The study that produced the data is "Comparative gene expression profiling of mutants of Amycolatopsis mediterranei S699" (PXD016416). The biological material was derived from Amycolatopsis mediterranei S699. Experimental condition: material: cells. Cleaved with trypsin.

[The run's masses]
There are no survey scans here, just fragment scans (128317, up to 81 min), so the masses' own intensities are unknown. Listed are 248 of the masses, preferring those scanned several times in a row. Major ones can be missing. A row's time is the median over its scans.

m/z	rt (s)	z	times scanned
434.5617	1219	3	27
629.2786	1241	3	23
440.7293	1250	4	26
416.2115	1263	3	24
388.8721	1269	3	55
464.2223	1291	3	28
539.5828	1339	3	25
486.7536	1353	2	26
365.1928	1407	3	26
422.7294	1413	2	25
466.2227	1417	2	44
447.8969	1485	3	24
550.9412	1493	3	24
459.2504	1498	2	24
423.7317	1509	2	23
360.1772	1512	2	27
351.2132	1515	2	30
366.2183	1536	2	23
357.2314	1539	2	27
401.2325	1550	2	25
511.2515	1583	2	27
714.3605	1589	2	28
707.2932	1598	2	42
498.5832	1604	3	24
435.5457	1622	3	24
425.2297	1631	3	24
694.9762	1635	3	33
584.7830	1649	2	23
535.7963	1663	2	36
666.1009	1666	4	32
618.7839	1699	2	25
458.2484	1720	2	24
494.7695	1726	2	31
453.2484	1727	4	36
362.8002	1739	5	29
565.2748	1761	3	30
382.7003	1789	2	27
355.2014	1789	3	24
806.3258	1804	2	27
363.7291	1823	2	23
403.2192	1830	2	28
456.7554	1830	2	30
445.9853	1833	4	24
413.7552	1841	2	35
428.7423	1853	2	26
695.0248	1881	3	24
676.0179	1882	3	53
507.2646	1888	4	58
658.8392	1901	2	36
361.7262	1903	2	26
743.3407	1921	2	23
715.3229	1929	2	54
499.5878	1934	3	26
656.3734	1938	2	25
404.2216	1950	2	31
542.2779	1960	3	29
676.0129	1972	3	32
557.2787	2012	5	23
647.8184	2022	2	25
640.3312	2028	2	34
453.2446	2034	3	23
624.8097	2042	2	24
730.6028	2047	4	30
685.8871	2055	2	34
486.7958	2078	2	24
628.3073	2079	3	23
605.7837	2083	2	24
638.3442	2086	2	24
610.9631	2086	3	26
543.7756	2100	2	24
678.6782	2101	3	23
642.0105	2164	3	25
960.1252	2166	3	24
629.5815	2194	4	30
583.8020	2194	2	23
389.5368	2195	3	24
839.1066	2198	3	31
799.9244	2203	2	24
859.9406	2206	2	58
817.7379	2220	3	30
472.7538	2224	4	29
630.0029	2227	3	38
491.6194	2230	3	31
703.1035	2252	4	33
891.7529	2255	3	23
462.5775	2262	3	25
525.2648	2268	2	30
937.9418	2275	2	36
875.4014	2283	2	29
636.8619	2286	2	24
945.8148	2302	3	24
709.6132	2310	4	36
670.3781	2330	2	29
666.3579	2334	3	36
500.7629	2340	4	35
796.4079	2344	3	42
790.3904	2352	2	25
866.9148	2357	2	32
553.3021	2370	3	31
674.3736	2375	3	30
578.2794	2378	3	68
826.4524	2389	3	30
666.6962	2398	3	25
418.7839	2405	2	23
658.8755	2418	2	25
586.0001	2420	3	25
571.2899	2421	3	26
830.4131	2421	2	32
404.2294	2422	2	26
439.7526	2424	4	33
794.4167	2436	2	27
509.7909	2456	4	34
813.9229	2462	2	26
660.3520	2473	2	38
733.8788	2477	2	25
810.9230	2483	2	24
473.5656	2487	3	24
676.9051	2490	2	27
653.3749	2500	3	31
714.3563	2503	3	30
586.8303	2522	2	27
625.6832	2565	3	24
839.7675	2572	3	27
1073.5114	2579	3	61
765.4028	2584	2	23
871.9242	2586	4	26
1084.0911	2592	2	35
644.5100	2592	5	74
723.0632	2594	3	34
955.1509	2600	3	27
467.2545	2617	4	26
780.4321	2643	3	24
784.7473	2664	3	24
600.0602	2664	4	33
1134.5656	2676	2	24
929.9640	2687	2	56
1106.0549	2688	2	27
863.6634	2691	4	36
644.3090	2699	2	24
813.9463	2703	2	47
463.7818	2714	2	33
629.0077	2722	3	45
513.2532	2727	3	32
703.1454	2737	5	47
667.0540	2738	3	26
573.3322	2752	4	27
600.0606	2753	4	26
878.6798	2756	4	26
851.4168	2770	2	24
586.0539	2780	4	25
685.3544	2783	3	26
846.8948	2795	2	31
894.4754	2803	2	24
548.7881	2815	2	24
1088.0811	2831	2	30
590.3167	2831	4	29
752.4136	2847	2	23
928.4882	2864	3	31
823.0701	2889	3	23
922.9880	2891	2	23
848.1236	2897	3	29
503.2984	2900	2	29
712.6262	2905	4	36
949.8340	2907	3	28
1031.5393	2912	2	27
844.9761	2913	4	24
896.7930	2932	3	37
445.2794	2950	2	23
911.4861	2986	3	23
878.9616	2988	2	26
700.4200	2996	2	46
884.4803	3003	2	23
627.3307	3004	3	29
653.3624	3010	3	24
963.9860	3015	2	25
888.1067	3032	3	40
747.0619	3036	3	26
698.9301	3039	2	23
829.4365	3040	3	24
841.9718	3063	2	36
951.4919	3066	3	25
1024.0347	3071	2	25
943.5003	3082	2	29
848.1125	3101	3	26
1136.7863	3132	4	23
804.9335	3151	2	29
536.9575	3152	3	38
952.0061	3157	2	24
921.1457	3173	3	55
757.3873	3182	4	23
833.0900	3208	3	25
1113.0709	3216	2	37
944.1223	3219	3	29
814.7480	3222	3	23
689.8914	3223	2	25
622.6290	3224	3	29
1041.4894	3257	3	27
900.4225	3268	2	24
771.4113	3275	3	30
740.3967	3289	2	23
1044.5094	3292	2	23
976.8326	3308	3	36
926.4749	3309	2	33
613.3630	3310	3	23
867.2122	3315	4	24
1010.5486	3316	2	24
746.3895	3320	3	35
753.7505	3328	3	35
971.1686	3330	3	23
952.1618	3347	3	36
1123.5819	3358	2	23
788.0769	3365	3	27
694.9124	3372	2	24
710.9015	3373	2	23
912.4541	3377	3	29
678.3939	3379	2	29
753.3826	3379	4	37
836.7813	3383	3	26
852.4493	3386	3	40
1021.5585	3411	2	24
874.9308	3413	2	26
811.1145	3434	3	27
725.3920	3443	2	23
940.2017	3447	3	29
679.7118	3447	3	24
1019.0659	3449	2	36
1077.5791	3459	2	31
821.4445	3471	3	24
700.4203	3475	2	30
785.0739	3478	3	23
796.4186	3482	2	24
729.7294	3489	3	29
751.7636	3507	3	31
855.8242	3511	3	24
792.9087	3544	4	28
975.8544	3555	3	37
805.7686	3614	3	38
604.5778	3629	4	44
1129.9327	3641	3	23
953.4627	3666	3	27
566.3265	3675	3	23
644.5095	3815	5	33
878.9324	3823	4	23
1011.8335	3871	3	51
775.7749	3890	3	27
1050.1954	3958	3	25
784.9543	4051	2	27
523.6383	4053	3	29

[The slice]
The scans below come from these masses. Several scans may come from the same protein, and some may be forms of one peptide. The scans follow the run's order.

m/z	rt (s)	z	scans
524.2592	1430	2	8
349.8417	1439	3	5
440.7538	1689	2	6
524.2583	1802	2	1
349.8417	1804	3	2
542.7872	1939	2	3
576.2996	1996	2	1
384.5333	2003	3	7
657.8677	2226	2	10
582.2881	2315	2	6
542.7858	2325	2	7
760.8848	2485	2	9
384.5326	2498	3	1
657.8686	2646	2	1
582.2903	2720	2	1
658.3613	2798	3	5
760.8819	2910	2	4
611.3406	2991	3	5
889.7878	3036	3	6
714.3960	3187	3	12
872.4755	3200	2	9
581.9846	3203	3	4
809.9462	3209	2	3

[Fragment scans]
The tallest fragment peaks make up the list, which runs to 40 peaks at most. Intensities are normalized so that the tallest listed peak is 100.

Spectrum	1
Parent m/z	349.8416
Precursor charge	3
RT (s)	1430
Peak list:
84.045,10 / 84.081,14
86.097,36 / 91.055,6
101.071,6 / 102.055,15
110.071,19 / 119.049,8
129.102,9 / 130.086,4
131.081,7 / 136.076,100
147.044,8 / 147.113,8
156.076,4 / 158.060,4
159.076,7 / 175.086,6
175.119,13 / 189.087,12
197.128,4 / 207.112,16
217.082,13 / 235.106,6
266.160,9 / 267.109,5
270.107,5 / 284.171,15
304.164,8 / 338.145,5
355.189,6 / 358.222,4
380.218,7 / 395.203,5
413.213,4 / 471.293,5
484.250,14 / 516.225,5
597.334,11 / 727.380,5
Ion assignments: [(147.113, "y(1)"), (284.171, "y(2)"), (413.213, "y(3)"), (207.112, "y(3)^2+"), (484.250, "y(4)"), (597.334, "y(5)"), (235.106, "b(2)"), (129.102, "y(1)-H2O"), (130.086, "y(1)-NH3"), (266.160, "y(2)-H2O"), (395.203, "y(3)-H2O"), (131.081, "internal AS-CO"), (159.076, "internal AS"), (189.087, "internal SE-CO"), (217.082, "internal SE"), (267.109, "internal EH"), (338.145, "internal AEH"), (84.045, "E-H2O immonium"), (84.081, "K-NH3 immonium"), (86.097, "L/I immonium"), (102.055, "E immonium"), (110.071, "H immonium"), (136.076, "Y immonium")]
Best candidate: YASELAEHK (prob. 99%)
Source protein: Aminomethyltransferase (gcvT, A0A9R0U761)

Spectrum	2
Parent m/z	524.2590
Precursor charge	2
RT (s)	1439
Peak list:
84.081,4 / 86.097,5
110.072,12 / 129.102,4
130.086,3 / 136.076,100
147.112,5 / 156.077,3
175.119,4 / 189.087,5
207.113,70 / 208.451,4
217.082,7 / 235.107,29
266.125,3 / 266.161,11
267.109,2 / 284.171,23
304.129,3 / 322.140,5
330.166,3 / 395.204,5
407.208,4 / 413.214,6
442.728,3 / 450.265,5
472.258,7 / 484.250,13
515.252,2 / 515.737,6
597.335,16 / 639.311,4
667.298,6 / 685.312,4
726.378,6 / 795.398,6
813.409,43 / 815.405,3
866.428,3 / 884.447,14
The same neutral mass as scan 1, at another charge and at about the same time. Shared peaks include scan 1's b(2), y(1), y(2), y(3), y(4) and y(5).
Ion assignments: [(147.112, "y(1)"), (284.171, "y(2)"), (413.214, "y(3)"), (484.250, "y(4)"), (597.335, "y(5)"), (726.378, "y(6)"), (813.409, "y(7)"), (407.208, "y(7)^2+"), (884.447, "y(8)"), (442.728, "y(8)^2+"), (235.107, "b(2)"), (322.140, "b(3)"), (129.102, "y(1)-H2O"), (130.086, "y(1)-NH3"), (266.161, "y(2)-H2O"), (395.204, "y(3)-H2O"), (795.398, "y(7)-H2O"), (866.428, "y(8)-H2O"), (304.129, "b(3)-H2O"), (207.113, "a(2)"), (515.252, "parent-H2O^2+"), (189.087, "internal SE-CO"), (217.082, "internal SE"), (267.109, "internal EH"), (330.166, "internal SEL"), (84.081, "K-NH3 immonium"), (86.097, "L/I immonium"), (110.072, "H immonium"), (136.076, "Y immonium")]
Best candidate: YASELAEHK (prob. 99%)
Source protein: Aminomethyltransferase (gcvT, A0A9R0U761)

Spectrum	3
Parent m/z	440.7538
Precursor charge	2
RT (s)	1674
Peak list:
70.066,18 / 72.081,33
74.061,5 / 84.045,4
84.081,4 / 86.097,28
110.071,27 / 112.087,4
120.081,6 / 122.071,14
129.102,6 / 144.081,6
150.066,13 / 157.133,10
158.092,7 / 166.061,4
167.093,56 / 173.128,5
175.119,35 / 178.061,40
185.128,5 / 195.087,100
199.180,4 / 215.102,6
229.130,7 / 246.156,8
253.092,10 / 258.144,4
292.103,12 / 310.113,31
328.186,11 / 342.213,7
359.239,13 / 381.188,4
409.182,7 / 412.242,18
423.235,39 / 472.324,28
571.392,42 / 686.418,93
Ion assignments: [(175.119, "y(1)"), (246.156, "y(2)"), (359.239, "y(3)"), (472.324, "y(4)"), (571.392, "y(5)"), (686.418, "y(6)"), (412.242, "y(7)^2+"), (195.087, "b(2)"), (310.113, "b(3)"), (409.182, "b(4)"), (158.092, "y(1)-NH3"), (229.130, "y(2)-NH3"), (342.213, "y(3)-NH3"), (292.103, "b(3)-H2O"), (167.093, "a(2)"), (381.188, "a(4)"), (157.133, "internal LA-CO"), (185.128, "internal LA"), (215.102, "internal DV"), (253.092, "internal HD"), (328.186, "internal DVL"), (72.081, "V immonium"), (86.097, "L/I immonium"), (110.071, "H immonium"), (112.087, "R-NH3 immonium")]
Best candidate: GHDVLLAR (prob. 99%)
Source protein: Aminomethyltransferase (gcvT, A0A9R0U761)

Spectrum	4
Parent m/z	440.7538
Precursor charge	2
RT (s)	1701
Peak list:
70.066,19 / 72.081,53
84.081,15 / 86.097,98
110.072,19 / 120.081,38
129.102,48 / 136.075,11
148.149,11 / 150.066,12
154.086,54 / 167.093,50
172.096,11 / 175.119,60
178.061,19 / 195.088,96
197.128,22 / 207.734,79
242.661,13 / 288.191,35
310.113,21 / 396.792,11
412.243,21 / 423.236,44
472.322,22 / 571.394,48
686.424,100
The same precursor as scan 3 and at about the same time. Recurring here: that scan's b(2), b(3), y(1), y(4), y(5), y(6) and y(7)^2+.
Ion assignments: [(175.119, "y(1)"), (472.322, "y(4)"), (571.394, "y(5)"), (686.424, "y(6)"), (412.243, "y(7)^2+"), (195.088, "b(2)"), (310.113, "b(3)"), (167.093, "a(2)"), (72.081, "V immonium"), (86.097, "L/I immonium"), (110.072, "H immonium")]
Best candidate: GHDVLLAR (prob. 99%)
Source protein: Aminomethyltransferase (gcvT, A0A9R0U761)

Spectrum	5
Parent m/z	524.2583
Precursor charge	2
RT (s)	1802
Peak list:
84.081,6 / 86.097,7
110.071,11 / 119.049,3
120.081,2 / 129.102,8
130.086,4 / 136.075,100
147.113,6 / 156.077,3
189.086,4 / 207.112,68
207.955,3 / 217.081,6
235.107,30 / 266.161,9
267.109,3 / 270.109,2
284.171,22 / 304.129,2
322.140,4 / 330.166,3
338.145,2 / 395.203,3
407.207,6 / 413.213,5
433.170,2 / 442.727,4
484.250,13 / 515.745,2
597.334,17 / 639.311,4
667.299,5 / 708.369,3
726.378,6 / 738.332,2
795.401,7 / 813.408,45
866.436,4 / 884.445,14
The same neutral mass as scan 1, at another charge, but 6 min later. Shared peaks include scan 1's b(2), y(1), y(2), y(3), y(4) and y(5).
Ion assignments: [(147.113, "y(1)"), (284.171, "y(2)"), (413.213, "y(3)"), (484.250, "y(4)"), (597.334, "y(5)"), (726.378, "y(6)"), (813.408, "y(7)"), (407.207, "y(7)^2+"), (884.445, "y(8)"), (442.727, "y(8)^2+"), (235.107, "b(2)"), (322.140, "b(3)"), (129.102, "y(1)-H2O"), (130.086, "y(1)-NH3"), (266.161, "y(2)-H2O"), (395.203, "y(3)-H2O"), (708.369, "y(6)-H2O"), (795.401, "y(7)-H2O"), (866.436, "y(8)-H2O"), (304.129, "b(3)-H2O"), (433.170, "b(4)-H2O"), (207.112, "a(2)"), (515.745, "parent-NH3^2+"), (189.086, "internal SE-CO"), (217.081, "internal SE"), (267.109, "internal EH"), (330.166, "internal SEL"), (338.145, "internal AEH"), (84.081, "K-NH3 immonium"), (86.097, "L/I immonium"), (110.071, "H immonium"), (136.075, "Y immonium")]
Best candidate: YASELAEHK (prob. 99%)
Source protein: Aminomethyltransferase (gcvT, A0A9R0U761)

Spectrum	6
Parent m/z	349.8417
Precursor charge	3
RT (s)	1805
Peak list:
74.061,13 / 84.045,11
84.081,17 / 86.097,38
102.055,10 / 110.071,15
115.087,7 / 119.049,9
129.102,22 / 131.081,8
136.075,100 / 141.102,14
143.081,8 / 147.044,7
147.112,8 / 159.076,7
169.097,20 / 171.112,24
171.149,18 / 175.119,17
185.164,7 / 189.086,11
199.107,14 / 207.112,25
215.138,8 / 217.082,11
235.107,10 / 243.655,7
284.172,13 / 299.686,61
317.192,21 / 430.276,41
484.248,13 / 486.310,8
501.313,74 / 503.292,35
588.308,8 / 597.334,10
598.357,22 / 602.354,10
The same neutral mass as scan 2, in a different charge state, but 6 min later. Recurring here: that scan's b(2), y(1), y(2), y(4) and y(5).
Ion assignments: [(147.112, "y(1)"), (74.061, "y(1)^2+"), (284.172, "y(2)"), (207.112, "y(3)^2+"), (484.248, "y(4)"), (597.334, "y(5)"), (235.107, "b(2)"), (129.102, "y(1)-H2O"), (84.045, "E-H2O immonium"), (84.081, "K-NH3 immonium"), (86.097, "L/I immonium"), (102.055, "E immonium"), (110.071, "H immonium"), (136.075, "Y immonium")]
Best candidate: YASELAEHK (prob. 99%)
Source protein: Aminomethyltransferase (gcvT, A0A9R0U761)

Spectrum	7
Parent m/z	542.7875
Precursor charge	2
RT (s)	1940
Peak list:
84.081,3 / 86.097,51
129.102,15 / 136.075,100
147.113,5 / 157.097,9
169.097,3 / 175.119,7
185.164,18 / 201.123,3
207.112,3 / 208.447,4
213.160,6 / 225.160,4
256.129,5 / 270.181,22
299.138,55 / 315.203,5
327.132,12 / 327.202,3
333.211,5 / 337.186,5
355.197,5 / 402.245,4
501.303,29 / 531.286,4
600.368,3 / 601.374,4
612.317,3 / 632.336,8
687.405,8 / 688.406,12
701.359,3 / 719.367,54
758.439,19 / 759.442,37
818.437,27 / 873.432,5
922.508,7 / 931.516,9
Ion assignments: [(147.113, "y(1)"), (333.211, "y(3)"), (501.303, "y(5)"), (600.368, "y(6)"), (687.405, "y(7)"), (758.439, "y(8)"), (327.132, "b(2)"), (129.102, "y(1)-H2O"), (315.203, "y(3)-H2O"), (299.138, "a(2)"), (169.097, "internal PA"), (256.129, "internal PAS"), (355.197, "internal ASVP"), (84.081, "K-NH3 immonium"), (136.075, "Y immonium")]
Best candidate: YYASVPASVK (prob. 99%)
Source protein: Aminomethyltransferase (gcvT, A0A9R0U761)

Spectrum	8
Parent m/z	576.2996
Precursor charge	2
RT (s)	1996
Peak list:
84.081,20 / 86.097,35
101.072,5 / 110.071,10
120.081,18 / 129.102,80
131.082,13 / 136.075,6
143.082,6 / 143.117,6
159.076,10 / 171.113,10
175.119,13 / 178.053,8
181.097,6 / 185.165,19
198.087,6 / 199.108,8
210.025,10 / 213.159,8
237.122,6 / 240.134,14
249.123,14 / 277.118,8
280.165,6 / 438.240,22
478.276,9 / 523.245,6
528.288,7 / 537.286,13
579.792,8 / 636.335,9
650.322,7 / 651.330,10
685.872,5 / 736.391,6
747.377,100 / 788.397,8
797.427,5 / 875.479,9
Ion assignments: [(175.119, "y(1)"), (478.276, "y(4)"), (650.322, "y(6)"), (747.377, "y(7)"), (875.479, "y(8)"), (438.240, "y(8)^2+"), (277.118, "b(2)"), (249.123, "a(2)"), (84.081, "K-NH3 immonium"), (120.081, "F immonium")]
Best candidate: FEKPGDFVGR (prob. 90%)
Source protein: Aminomethyltransferase (gcvT, A0A9R0U761)

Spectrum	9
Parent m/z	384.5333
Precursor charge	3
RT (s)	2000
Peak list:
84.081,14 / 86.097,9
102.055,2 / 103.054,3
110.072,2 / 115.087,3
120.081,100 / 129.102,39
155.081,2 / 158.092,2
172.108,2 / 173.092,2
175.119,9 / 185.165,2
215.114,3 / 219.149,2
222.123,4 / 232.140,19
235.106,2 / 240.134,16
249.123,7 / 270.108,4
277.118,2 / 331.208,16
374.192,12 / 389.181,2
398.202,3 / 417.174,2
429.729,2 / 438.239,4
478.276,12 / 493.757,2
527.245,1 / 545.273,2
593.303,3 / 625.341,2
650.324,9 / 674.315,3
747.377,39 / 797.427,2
Same neutral mass as scan 8, in a different charge state and at about the same time. The peaks in common include that scan's b(2), y(1), y(4), y(6), y(7) and y(8)^2+.
Ion assignments: [(175.119, "y(1)"), (232.140, "y(2)"), (331.208, "y(3)"), (478.276, "y(4)"), (593.303, "y(5)"), (650.324, "y(6)"), (747.377, "y(7)"), (374.192, "y(7)^2+"), (438.239, "y(8)^2+"), (277.118, "b(2)"), (674.315, "b(6)"), (158.092, "y(1)-NH3"), (215.114, "y(2)-NH3"), (429.729, "y(8)-NH3^2+"), (493.757, "y(9)-H2O^2+"), (249.123, "a(2)"), (155.081, "internal PG"), (270.108, "internal PGD"), (398.202, "internal KPGD"), (417.174, "internal PGDF"), (84.081, "K-NH3 immonium"), (102.055, "E immonium"), (120.081, "F immonium")]
Best candidate: FEKPGDFVGR (prob. 99%)
Source protein: Aminomethyltransferase (gcvT, A0A9R0U761)

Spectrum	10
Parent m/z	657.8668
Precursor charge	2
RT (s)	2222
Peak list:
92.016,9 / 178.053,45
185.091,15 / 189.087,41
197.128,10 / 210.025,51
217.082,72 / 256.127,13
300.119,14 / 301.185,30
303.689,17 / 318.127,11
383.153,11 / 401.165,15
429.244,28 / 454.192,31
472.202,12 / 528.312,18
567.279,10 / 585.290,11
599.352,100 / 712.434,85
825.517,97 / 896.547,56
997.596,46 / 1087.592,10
Ion assignments: [(301.185, "y(3)"), (429.244, "y(4)"), (528.312, "y(5)"), (599.352, "y(6)"), (712.434, "y(7)"), (825.517, "y(8)"), (896.547, "y(9)"), (997.596, "y(10)"), (217.082, "b(2)"), (318.127, "b(3)"), (300.119, "b(3)-H2O"), (401.165, "b(4)-H2O"), (472.202, "b(5)-H2O"), (585.290, "b(6)-H2O"), (189.087, "a(2)")]
Best candidate: SETTALIAVQGPK (prob. 99%)
Source protein: Aminomethyltransferase (gcvT, A0A9R0U761)

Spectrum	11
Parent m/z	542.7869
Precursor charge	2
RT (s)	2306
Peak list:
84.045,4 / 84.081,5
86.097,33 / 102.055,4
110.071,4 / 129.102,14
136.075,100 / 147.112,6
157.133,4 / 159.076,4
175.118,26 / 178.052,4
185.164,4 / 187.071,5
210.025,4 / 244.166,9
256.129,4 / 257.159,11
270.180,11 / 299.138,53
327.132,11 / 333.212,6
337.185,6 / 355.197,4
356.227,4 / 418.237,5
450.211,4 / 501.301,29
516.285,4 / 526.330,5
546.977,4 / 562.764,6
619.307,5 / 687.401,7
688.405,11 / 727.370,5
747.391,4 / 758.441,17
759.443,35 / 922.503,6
Same precursor as scan 7, but 6 min later. Shared peaks include scan 7's b(2), y(1), y(3), y(5), y(7) and y(8).
Ion assignments: [(147.112, "y(1)"), (333.212, "y(3)"), (501.301, "y(5)"), (687.401, "y(7)"), (758.441, "y(8)"), (327.132, "b(2)"), (129.102, "y(1)-H2O"), (299.138, "a(2)"), (159.076, "internal AS"), (256.129, "internal PAS"), (355.197, "internal ASVP"), (84.081, "K-NH3 immonium"), (136.075, "Y immonium")]
Best candidate: YYASVPASVK (prob. 99%)
Source protein: Aminomethyltransferase (gcvT, A0A9R0U761)

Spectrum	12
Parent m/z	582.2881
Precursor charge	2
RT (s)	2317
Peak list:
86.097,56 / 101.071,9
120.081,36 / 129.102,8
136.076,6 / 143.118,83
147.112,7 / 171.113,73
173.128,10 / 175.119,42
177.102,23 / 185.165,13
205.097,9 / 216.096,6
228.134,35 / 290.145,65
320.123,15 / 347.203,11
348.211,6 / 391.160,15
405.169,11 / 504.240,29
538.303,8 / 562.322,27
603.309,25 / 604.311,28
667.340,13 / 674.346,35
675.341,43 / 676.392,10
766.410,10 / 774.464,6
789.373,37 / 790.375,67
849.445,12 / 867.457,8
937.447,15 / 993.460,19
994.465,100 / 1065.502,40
Ion assignments: [(175.119, "y(1)"), (290.145, "y(2)"), (405.169, "y(3)"), (504.240, "y(4)"), (603.309, "y(5)"), (674.346, "y(6)"), (789.373, "y(7)"), (993.460, "y(9)"), (171.113, "b(2)"), (228.134, "b(3)"), (143.118, "a(2)"), (177.102, "internal GF-CO"), (205.097, "internal GF"), (320.123, "internal GFD"), (391.160, "internal AGFD"), (120.081, "F immonium")]
Best candidate: VAGFDAVVDDR (prob. 99%)
Source protein: Aminomethyltransferase (gcvT, A0A9R0U761)

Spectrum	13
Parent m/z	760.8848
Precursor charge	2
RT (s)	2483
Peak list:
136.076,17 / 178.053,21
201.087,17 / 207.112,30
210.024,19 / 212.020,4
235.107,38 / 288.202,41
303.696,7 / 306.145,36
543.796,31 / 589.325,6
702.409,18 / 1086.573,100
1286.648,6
Ion assignments: [(288.202, "y(2)"), (589.325, "y(5)"), (702.409, "y(6)"), (1086.573, "y(10)"), (543.796, "y(10)^2+"), (1286.648, "y(12)"), (235.107, "b(2)"), (306.145, "b(3)"), (207.112, "a(2)"), (201.087, "internal AE"), (136.076, "Y immonium")]
Best candidate: AYAEPGTELSVDIR (prob. 90%)
Source protein: Aminomethyltransferase (gcvT, A0A9R0U761)

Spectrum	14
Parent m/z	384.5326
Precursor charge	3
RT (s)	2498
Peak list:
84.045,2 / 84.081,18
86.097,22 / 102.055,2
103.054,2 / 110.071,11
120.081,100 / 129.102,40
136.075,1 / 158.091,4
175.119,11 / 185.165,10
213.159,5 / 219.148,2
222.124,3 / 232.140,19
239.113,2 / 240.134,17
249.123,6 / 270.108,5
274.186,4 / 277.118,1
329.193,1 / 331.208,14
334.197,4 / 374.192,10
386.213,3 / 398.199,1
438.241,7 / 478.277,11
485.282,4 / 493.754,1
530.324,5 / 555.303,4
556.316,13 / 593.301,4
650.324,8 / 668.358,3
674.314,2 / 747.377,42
Same precursor as scan 9, but 8 min later. Shared peaks include that scan's y(2), y(3), y(4), y(5), y(6), y(7), y(7)^2+ and y(8)^2+.
Ion assignments: [(175.119, "y(1)"), (232.140, "y(2)"), (331.208, "y(3)"), (478.277, "y(4)"), (593.301, "y(5)"), (650.324, "y(6)"), (747.377, "y(7)"), (374.192, "y(7)^2+"), (438.241, "y(8)^2+"), (277.118, "b(2)"), (674.314, "b(6)"), (158.091, "y(1)-NH3"), (493.754, "y(9)-H2O^2+"), (249.123, "a(2)"), (270.108, "internal PGD"), (84.045, "E-H2O immonium"), (84.081, "K-NH3 immonium"), (102.055, "E immonium"), (120.081, "F immonium")]
Best candidate: FEKPGDFVGR (prob. 99%)
Source protein: Aminomethyltransferase (gcvT, A0A9R0U761)

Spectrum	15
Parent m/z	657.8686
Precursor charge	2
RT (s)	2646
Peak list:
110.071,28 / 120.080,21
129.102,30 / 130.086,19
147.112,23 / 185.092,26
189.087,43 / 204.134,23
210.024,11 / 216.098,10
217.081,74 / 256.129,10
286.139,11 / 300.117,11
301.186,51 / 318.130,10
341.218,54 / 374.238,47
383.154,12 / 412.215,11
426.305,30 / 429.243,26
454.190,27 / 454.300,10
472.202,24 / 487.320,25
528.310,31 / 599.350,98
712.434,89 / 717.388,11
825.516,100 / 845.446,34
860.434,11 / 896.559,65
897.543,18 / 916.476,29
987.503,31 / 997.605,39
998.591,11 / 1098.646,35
Same precursor as scan 10, but 7 min later. Shared peaks include scan 10's y(3), y(4), y(5), y(6), y(7), y(8), y(9) and y(10).
Ion assignments: [(147.112, "y(1)"), (301.186, "y(3)"), (429.243, "y(4)"), (528.310, "y(5)"), (599.350, "y(6)"), (712.434, "y(7)"), (825.516, "y(8)"), (896.559, "y(9)"), (997.605, "y(10)"), (1098.646, "y(11)"), (217.081, "b(2)"), (318.130, "b(3)"), (129.102, "y(1)-H2O"), (130.086, "y(1)-NH3"), (412.215, "y(4)-NH3"), (300.117, "b(3)-H2O"), (472.202, "b(5)-H2O"), (189.087, "a(2)")]
Best candidate: SETTALIAVQGPK (prob. 98%)
Source protein: Aminomethyltransferase (gcvT, A0A9R0U761)

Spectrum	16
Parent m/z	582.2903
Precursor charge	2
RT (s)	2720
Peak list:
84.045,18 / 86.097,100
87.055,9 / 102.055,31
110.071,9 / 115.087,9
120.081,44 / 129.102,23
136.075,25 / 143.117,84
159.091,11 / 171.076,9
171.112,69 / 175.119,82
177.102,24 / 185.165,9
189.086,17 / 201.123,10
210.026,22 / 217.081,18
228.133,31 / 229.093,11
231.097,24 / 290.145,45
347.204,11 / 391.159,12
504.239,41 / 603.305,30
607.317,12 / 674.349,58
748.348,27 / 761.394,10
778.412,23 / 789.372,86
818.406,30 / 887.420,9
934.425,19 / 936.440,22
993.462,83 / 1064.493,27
Same precursor as scan 12, but 7 min later. Recurring here: that scan's b(3), y(1), y(2), y(4), y(5), y(6), y(7) and y(9).
Ion assignments: [(175.119, "y(1)"), (290.145, "y(2)"), (504.239, "y(4)"), (603.305, "y(5)"), (674.349, "y(6)"), (789.372, "y(7)"), (936.440, "y(8)"), (993.462, "y(9)"), (1064.493, "y(10)"), (171.112, "b(2)"), (228.133, "b(3)"), (143.117, "a(2)"), (391.159, "internal AGFD"), (120.081, "F immonium")]
Best candidate: VAGFDAVVDDR (prob. 99%)
Source protein: Aminomethyltransferase (gcvT, A0A9R0U761)

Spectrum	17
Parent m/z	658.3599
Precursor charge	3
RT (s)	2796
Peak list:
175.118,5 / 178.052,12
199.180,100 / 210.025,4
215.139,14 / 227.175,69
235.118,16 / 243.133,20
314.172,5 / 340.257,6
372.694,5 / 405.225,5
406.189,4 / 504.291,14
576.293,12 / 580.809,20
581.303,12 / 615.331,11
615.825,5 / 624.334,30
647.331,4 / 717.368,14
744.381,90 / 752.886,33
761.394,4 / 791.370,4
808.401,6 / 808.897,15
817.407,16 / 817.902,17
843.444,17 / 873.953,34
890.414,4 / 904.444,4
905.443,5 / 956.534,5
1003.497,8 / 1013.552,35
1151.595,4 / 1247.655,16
Ion assignments: [(175.118, "y(1)"), (406.189, "y(3)"), (576.293, "y(5)"), (647.331, "y(6)"), (744.381, "y(7)"), (372.694, "y(7)^2+"), (843.444, "y(8)"), (956.534, "y(9)"), (1013.552, "y(10)"), (1247.655, "y(12)"), (624.334, "y(12)^2+"), (717.368, "y(14)^2+"), (752.886, "y(15)^2+"), (817.407, "y(16)^2+"), (873.953, "y(17)^2+"), (227.175, "b(2)"), (340.257, "b(3)"), (615.825, "y(12)-NH3^2+"), (808.401, "y(16)-H2O^2+"), (808.897, "y(16)-NH3^2+"), (199.180, "a(2)"), (215.139, "internal LE-CO"), (235.118, "internal PH"), (243.133, "internal LE"), (314.172, "internal LEA"), (405.225, "internal PHGL"), (504.291, "internal PHGLV"), (817.902, "y(16)^2+ M+1")]
Best candidate: LLLEAGEPHGLVPAGLAC[Carbamidomethyl]R (prob. 99%)
Source protein: Aminomethyltransferase (gcvT, A0A9R0U761)

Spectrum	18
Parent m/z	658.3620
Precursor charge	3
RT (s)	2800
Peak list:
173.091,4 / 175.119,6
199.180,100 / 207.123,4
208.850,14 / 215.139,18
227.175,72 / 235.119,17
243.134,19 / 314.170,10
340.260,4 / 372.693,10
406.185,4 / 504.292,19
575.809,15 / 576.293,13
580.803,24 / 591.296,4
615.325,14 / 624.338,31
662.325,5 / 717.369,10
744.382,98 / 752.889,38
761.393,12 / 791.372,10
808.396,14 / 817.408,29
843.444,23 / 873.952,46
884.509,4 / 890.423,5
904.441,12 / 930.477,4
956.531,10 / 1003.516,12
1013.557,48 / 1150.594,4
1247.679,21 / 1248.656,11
Same precursor as scan 17 and at about the same time. Shared peaks include that scan's y(9), y(10), y(12), y(12)^2+, y(14)^2+, y(15)^2+, y(16)^2+ and y(17)^2+.
Ion assignments: [(175.119, "y(1)"), (406.185, "y(3)"), (576.293, "y(5)"), (744.382, "y(7)"), (372.693, "y(7)^2+"), (843.444, "y(8)"), (956.531, "y(9)"), (1013.557, "y(10)"), (575.809, "y(11)^2+"), (1247.679, "y(12)"), (624.338, "y(12)^2+"), (717.369, "y(14)^2+"), (752.889, "y(15)^2+"), (817.408, "y(16)^2+"), (873.952, "y(17)^2+"), (227.175, "b(2)"), (340.260, "b(3)"), (808.396, "y(16)-H2O^2+"), (199.180, "a(2)"), (207.123, "internal PH-CO"), (215.139, "internal LE-CO"), (235.119, "internal PH"), (243.134, "internal LE"), (314.170, "internal LEA"), (504.292, "internal PHGLV")]
Best candidate: LLLEAGEPHGLVPAGLAC[Carbamidomethyl]R (prob. 99%)
Source protein: Aminomethyltransferase (gcvT, A0A9R0U761)

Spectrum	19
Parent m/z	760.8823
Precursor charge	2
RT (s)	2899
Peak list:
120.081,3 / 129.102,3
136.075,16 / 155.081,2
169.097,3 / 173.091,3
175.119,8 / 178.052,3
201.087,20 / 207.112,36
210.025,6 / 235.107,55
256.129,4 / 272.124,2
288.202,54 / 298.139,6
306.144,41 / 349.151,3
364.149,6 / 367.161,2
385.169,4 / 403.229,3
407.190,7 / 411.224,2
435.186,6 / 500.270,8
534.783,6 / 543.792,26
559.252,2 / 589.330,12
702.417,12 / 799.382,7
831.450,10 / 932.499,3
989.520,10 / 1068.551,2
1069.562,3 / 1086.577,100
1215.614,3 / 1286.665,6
Same precursor as scan 13, but 7 min later. Shared peaks include scan 13's b(2), b(3), y(2), y(5), y(6), y(10), y(10)^2+ and y(12).
Ion assignments: [(175.119, "y(1)"), (288.202, "y(2)"), (403.229, "y(3)"), (589.330, "y(5)"), (702.417, "y(6)"), (831.450, "y(7)"), (932.499, "y(8)"), (989.520, "y(9)"), (1086.577, "y(10)"), (543.792, "y(10)^2+"), (1215.614, "y(11)"), (1286.665, "y(12)"), (235.107, "b(2)"), (306.144, "b(3)"), (435.186, "b(4)"), (534.783, "y(10)-H2O^2+"), (207.112, "a(2)"), (407.190, "a(4)"), (155.081, "internal PG"), (173.091, "internal AE-CO"), (201.087, "internal AE"), (256.129, "internal PGT"), (298.139, "internal AEP"), (364.149, "internal YAE"), (385.169, "internal EPGT"), (136.075, "Y immonium")]
Best candidate: AYAEPGTELSVDIR (prob. 99%)
Source protein: Aminomethyltransferase (gcvT, A0A9R0U761)

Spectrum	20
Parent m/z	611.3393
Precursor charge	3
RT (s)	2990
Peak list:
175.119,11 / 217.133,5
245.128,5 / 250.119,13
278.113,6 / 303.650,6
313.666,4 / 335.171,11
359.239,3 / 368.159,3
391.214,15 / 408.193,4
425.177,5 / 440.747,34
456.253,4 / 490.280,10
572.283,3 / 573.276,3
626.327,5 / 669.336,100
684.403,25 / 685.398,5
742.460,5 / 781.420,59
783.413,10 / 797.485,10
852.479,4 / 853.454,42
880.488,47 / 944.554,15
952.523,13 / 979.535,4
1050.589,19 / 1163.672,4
Ion assignments: [(175.119, "y(1)"), (572.283, "y(4)"), (669.336, "y(5)"), (335.171, "y(5)^2+"), (853.454, "y(7)"), (952.523, "y(8)"), (456.253, "b(4)"), (781.420, "b(7)"), (391.214, "b(7)^2+"), (880.488, "b(8)"), (440.747, "b(8)^2+"), (490.280, "b(9)^2+"), (1050.589, "b(10)"), (1163.672, "b(11)"), (245.128, "y(2)-NH3"), (408.193, "y(3)-NH3")]
Best candidate: GRIEPVEVVALPFYSR (prob. 99%)
Source protein: Aminomethyltransferase (gcvT, A0A9R0U761)

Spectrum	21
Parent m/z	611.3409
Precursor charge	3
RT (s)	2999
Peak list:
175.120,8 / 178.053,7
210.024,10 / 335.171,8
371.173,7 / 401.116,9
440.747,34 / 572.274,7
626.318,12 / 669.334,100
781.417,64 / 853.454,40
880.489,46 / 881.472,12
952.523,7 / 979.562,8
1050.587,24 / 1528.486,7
Same precursor as scan 20 and at about the same time. The peaks in common include scan 20's b(8)^2+, b(10), y(1), y(4), y(5), y(5)^2+, y(7) and y(8).
Ion assignments: [(175.120, "y(1)"), (572.274, "y(4)"), (669.334, "y(5)"), (335.171, "y(5)^2+"), (853.454, "y(7)"), (952.523, "y(8)"), (781.417, "b(7)"), (880.489, "b(8)"), (440.747, "b(8)^2+"), (979.562, "b(9)"), (1050.587, "b(10)")]
Best candidate: GRIEPVEVVALPFYSR (prob. 90%)
Source protein: Aminomethyltransferase (gcvT, A0A9R0U761)

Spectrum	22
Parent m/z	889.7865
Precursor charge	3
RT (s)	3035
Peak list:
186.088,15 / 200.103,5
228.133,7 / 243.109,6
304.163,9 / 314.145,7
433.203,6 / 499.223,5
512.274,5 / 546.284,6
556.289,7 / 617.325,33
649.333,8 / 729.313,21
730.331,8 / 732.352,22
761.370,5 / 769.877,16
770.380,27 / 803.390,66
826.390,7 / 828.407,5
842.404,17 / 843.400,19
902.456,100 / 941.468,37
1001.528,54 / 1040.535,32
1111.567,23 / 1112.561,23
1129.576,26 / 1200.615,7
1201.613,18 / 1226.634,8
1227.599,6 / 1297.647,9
Ion assignments: [(304.163, "y(2)"), (433.203, "y(3)"), (546.284, "y(4)"), (617.325, "y(5)"), (732.352, "y(6)"), (803.390, "y(7)"), (902.456, "y(8)"), (1001.528, "y(9)"), (1129.576, "y(10)"), (1200.615, "y(11)"), (828.407, "y(23)^3+"), (729.313, "b(6)"), (842.404, "b(7)"), (941.468, "b(8)"), (1040.535, "b(9)"), (1111.567, "b(10)"), (556.289, "b(10)^2+"), (769.877, "b(15)^2+"), (1112.561, "y(10)-NH3"), (1297.647, "y(12)-NH3"), (649.333, "y(12)-NH3^2+"), (770.380, "y(15)-NH3^2+"), (761.370, "b(15)-NH3^2+"), (186.088, "internal AN"), (200.103, "internal AQ"), (228.133, "internal QV"), (243.109, "internal NAG"), (314.145, "internal NAQ"), (843.400, "b(7) M+1")]
Best candidate: LADEHYLVVANAGNAQVVADALEER (prob. 99%)
Source protein: Aminomethyltransferase (gcvT, A0A9R0U761)

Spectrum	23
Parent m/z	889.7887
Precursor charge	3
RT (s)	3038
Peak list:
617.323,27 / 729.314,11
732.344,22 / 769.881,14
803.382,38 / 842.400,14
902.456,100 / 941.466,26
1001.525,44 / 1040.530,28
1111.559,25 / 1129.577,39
The same precursor as scan 22 and at about the same time. Shared peaks include that scan's b(10), b(15)^2+, y(5), y(6), y(7), y(8), y(9) and y(10).
Ion assignments: [(617.323, "y(5)"), (732.344, "y(6)"), (803.382, "y(7)"), (902.456, "y(8)"), (1001.525, "y(9)"), (1129.577, "y(10)"), (729.314, "b(6)"), (842.400, "b(7)"), (941.466, "b(8)"), (1040.530, "b(9)"), (1111.559, "b(10)"), (769.881, "b(15)^2+")]
Best candidate: LADEHYLVVANAGNAQVVADALEER (prob. 90%)
Source protein: Aminomethyltransferase (gcvT, A0A9R0U761)

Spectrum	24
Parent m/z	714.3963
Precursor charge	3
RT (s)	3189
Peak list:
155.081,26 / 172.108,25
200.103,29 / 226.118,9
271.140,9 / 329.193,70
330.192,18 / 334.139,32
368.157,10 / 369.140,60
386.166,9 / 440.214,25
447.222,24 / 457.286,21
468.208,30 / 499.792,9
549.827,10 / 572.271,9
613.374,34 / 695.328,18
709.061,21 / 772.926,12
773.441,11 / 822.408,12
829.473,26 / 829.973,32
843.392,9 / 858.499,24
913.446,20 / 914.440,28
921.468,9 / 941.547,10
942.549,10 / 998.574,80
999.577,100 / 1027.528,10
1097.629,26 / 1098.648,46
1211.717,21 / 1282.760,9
Ion assignments: [(329.193, "y(3)"), (457.286, "y(4)"), (613.374, "y(6)"), (941.547, "y(9)"), (998.574, "y(10)"), (499.792, "y(10)^2+"), (1097.629, "y(11)"), (200.103, "b(2)"), (271.140, "b(3)"), (386.166, "b(4)"), (368.157, "b(4)-H2O"), (369.140, "b(4)-NH3"), (468.208, "b(5)-NH3"), (695.328, "b(7)-H2O"), (843.392, "b(8)-NH3"), (913.446, "b(9)-H2O"), (172.108, "a(2)"), (155.081, "internal PG"), (334.139, "internal DFA"), (447.222, "internal LDFA"), (942.549, "y(9) M+1"), (999.577, "y(10) M+1")]
Best candidate: QAADVLDFALVGNLTGVKPGR (prob. 90%)
Source protein: Aminomethyltransferase (gcvT, A0A9R0U761)

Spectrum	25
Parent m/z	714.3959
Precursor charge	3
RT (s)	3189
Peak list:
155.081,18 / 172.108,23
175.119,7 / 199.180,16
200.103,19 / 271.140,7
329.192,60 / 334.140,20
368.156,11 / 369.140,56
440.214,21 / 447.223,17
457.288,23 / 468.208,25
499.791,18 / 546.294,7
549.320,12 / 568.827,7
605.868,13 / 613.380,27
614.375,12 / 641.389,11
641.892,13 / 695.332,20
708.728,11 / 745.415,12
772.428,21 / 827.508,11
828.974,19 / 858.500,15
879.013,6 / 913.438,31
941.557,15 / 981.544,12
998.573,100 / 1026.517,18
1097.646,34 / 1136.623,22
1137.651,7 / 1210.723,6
Same precursor as scan 24 and at about the same time. Shared peaks include scan 24's b(3), y(3), y(4), y(6), y(9), y(10), y(10)^2+ and y(11).
Ion assignments: [(175.119, "y(1)"), (329.192, "y(3)"), (457.288, "y(4)"), (613.380, "y(6)"), (827.508, "y(8)"), (941.557, "y(9)"), (998.573, "y(10)"), (499.791, "y(10)^2+"), (1097.646, "y(11)"), (549.320, "y(11)^2+"), (1210.723, "y(12)"), (605.868, "y(12)^2+"), (641.389, "y(13)^2+"), (772.428, "y(15)^2+"), (828.974, "y(16)^2+"), (200.103, "b(2)"), (271.140, "b(3)"), (981.544, "y(10)-NH3"), (368.156, "b(4)-H2O"), (369.140, "b(4)-NH3"), (468.208, "b(5)-NH3"), (695.332, "b(7)-H2O"), (913.438, "b(9)-H2O"), (1026.517, "b(10)-H2O"), (172.108, "a(2)"), (708.728, "parent-NH3^3+"), (155.081, "internal PG"), (334.140, "internal DFA"), (447.223, "internal LDFA"), (641.892, "y(13)^2+ M+1")]
Best candidate: QAADVLDFALVGNLTGVKPGR (prob. 99%)
Source protein: Aminomethyltransferase (gcvT, A0A9R0U761)

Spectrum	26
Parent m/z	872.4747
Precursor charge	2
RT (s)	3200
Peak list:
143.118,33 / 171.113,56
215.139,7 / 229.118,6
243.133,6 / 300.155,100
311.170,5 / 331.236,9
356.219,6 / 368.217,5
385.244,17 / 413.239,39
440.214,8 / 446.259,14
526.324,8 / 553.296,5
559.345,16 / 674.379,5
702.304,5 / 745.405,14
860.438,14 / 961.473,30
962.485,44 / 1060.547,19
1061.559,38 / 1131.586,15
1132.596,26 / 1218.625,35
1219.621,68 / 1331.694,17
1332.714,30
Ion assignments: [(331.236, "y(3)"), (446.259, "y(4)"), (559.345, "y(5)"), (674.379, "y(6)"), (745.405, "y(7)"), (860.438, "y(8)"), (961.473, "y(9)"), (1060.547, "y(10)"), (1131.586, "y(11)"), (1218.625, "y(12)"), (1331.694, "y(13)"), (171.113, "b(2)"), (300.155, "b(3)"), (413.239, "b(4)"), (526.324, "b(5)"), (143.118, "a(2)"), (385.244, "a(4)"), (215.139, "internal EI-CO"), (229.118, "internal VE"), (243.133, "internal EI"), (356.219, "internal EIL")]
Best candidate: AVEILSAVTDADLDALK (prob. 99%)
Source protein: Aminomethyltransferase (gcvT, A0A9R0U761)

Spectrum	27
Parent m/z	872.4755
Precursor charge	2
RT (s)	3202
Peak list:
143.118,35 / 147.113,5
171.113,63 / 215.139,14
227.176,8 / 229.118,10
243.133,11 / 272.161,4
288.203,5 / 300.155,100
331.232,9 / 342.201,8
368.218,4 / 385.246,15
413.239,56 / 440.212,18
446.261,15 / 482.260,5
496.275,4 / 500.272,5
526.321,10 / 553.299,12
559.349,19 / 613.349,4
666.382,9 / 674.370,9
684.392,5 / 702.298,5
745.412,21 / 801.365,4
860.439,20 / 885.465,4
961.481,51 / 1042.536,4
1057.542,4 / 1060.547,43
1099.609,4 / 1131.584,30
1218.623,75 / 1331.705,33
Same precursor as scan 26 and at about the same time. Shared peaks include that scan's y(6), y(7), y(8), y(9), y(10), y(11), y(12) and y(13).
Ion assignments: [(147.113, "y(1)"), (331.232, "y(3)"), (446.261, "y(4)"), (559.349, "y(5)"), (674.370, "y(6)"), (745.412, "y(7)"), (860.439, "y(8)"), (961.481, "y(9)"), (1060.547, "y(10)"), (1131.584, "y(11)"), (1218.623, "y(12)"), (1331.705, "y(13)"), (171.113, "b(2)"), (300.155, "b(3)"), (413.239, "b(4)"), (526.321, "b(5)"), (613.349, "b(6)"), (684.392, "b(7)"), (1042.536, "y(10)-H2O"), (666.382, "b(7)-H2O"), (143.118, "a(2)"), (272.161, "a(3)"), (385.246, "a(4)"), (215.139, "internal EI-CO"), (227.176, "internal IL"), (229.118, "internal VE"), (243.133, "internal EI"), (342.201, "internal VEI")]
Best candidate: AVEILSAVTDADLDALK (prob. 99%)
Source protein: Aminomethyltransferase (gcvT, A0A9R0U761)

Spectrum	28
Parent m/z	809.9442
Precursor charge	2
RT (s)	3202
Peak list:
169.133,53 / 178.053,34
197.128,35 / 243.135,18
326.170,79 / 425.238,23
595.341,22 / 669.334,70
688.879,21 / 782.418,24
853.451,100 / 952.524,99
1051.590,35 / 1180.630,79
Against scan 20, the neutral mass is about 213.12 Da lighter. Shared peaks include scan 20's y(5), y(7) and y(8). Moved by the same mass: that scan's b(4) to 243.135 (b(2) here).
Ion assignments: [(669.334, "y(5)"), (782.418, "y(6)"), (853.451, "y(7)"), (952.524, "y(8)"), (1051.590, "y(9)"), (1180.630, "y(10)"), (688.879, "y(12)^2+"), (243.135, "b(2)"), (169.133, "internal PV-CO"), (197.128, "internal PV"), (326.170, "internal EPV"), (425.238, "internal PVEV"), (595.341, "internal PVEVVA")]
Best candidate: IEPVEVVALPFYSR (prob. 99%)
Source protein: Aminomethyltransferase (gcvT, A0A9R0U761)

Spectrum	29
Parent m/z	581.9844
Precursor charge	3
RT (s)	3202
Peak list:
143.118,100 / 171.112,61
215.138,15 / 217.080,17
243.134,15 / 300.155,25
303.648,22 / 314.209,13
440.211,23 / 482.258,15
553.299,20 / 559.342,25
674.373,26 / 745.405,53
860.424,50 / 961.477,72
The same neutral mass as scan 26, at another charge and at about the same time. Shared peaks include that scan's b(2), b(3), y(5), y(6), y(7), y(8) and y(9).
Ion assignments: [(559.342, "y(5)"), (674.373, "y(6)"), (745.405, "y(7)"), (860.424, "y(8)"), (961.477, "y(9)"), (171.112, "b(2)"), (300.155, "b(3)"), (314.209, "y(3)-NH3"), (143.118, "a(2)"), (215.138, "internal EI-CO"), (217.080, "internal TD"), (243.134, "internal EI")]
Best candidate: AVEILSAVTDADLDALK (prob. 90%)
Source protein: Aminomethyltransferase (gcvT, A0A9R0U761)

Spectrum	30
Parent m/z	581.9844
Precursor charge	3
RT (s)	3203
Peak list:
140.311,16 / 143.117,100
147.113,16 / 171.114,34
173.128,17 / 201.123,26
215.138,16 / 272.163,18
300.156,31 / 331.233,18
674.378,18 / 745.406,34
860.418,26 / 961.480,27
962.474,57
Same precursor as scan 29 and at about the same time. The peaks in common include scan 29's b(2), b(3), y(6), y(7) and y(9).
Ion assignments: [(147.113, "y(1)"), (331.233, "y(3)"), (674.378, "y(6)"), (745.406, "y(7)"), (961.480, "y(9)"), (171.114, "b(2)"), (300.156, "b(3)"), (143.117, "a(2)"), (272.163, "a(3)"), (173.128, "internal LS-CO"), (201.123, "internal LS")]
Best candidate: AVEILSAVTDADLDALK (prob. 90%)
Source protein: Aminomethyltransferase (gcvT, A0A9R0U761)

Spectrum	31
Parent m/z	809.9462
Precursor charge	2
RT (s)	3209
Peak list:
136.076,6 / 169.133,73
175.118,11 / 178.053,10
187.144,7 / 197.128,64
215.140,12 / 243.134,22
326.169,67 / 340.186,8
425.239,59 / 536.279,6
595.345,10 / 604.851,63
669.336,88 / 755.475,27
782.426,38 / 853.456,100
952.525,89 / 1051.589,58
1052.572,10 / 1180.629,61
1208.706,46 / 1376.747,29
Same precursor as scan 28 and at about the same time. Shared peaks include scan 28's b(2), y(5), y(6), y(7), y(8), y(9) and y(10).
Ion assignments: [(175.118, "y(1)"), (669.336, "y(5)"), (782.426, "y(6)"), (853.456, "y(7)"), (952.525, "y(8)"), (1051.589, "y(9)"), (1180.629, "y(10)"), (1376.747, "y(12)"), (243.134, "b(2)"), (340.186, "b(3)"), (215.140, "a(2)"), (169.133, "internal PV-CO"), (197.128, "internal PV"), (326.169, "internal EPV"), (425.239, "internal PVEV"), (595.345, "internal PVEVVA"), (136.076, "Y immonium")]
Best candidate: IEPVEVVALPFYSR (prob. 99%)
Source protein: Aminomethyltransferase (gcvT, A0A9R0U761)

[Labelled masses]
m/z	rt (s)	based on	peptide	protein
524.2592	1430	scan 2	YASELAEHK	gcvT
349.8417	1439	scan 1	YASELAEHK	gcvT
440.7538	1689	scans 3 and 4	GHDVLLAR	gcvT
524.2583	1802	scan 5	YASELAEHK	gcvT
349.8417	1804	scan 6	YASELAEHK	gcvT
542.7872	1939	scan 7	YYASVPASVK	gcvT
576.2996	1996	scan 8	FEKPGDFVGR	gcvT
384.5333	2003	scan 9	FEKPGDFVGR	gcvT
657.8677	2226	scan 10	SETTALIAVQGPK	gcvT
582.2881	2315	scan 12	VAGFDAVVDDR	gcvT
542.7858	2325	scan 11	YYASVPASVK	gcvT
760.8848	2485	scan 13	AYAEPGTELSVDIR	gcvT
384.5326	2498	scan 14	FEKPGDFVGR	gcvT
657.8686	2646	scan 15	SETTALIAVQGPK	gcvT
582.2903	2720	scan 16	VAGFDAVVDDR	gcvT
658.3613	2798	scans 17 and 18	LLLEAGEPHGLVPAGLAC[Carbamidomethyl]R	gcvT
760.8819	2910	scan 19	AYAEPGTELSVDIR	gcvT
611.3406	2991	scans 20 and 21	GRIEPVEVVALPFYSR	gcvT
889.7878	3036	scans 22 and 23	LADEHYLVVANAGNAQVVADALEER	gcvT
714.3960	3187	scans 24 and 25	QAADVLDFALVGNLTGVKPGR	gcvT
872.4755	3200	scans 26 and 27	AVEILSAVTDADLDALK	gcvT
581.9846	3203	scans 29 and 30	AVEILSAVTDADLDALK	gcvT
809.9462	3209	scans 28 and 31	IEPVEVVALPFYSR	gcvT

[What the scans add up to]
- Scans 1, 2, 3, 4, 5, 6, 7, 8, 9, 10, 11, 12, 13, 14, 15, 16, 17, 18, 19, 20, 21, 22, 23, 24, 25, 26, 27, 28, 29, 30 and 31: 13 peptides of Aminomethyltransferase (gcvT, A0A9R0U761). These scans cover residues 30-38, 61-81, 103-186, 210-228, 261-270 and 333-362 of its 363 residues.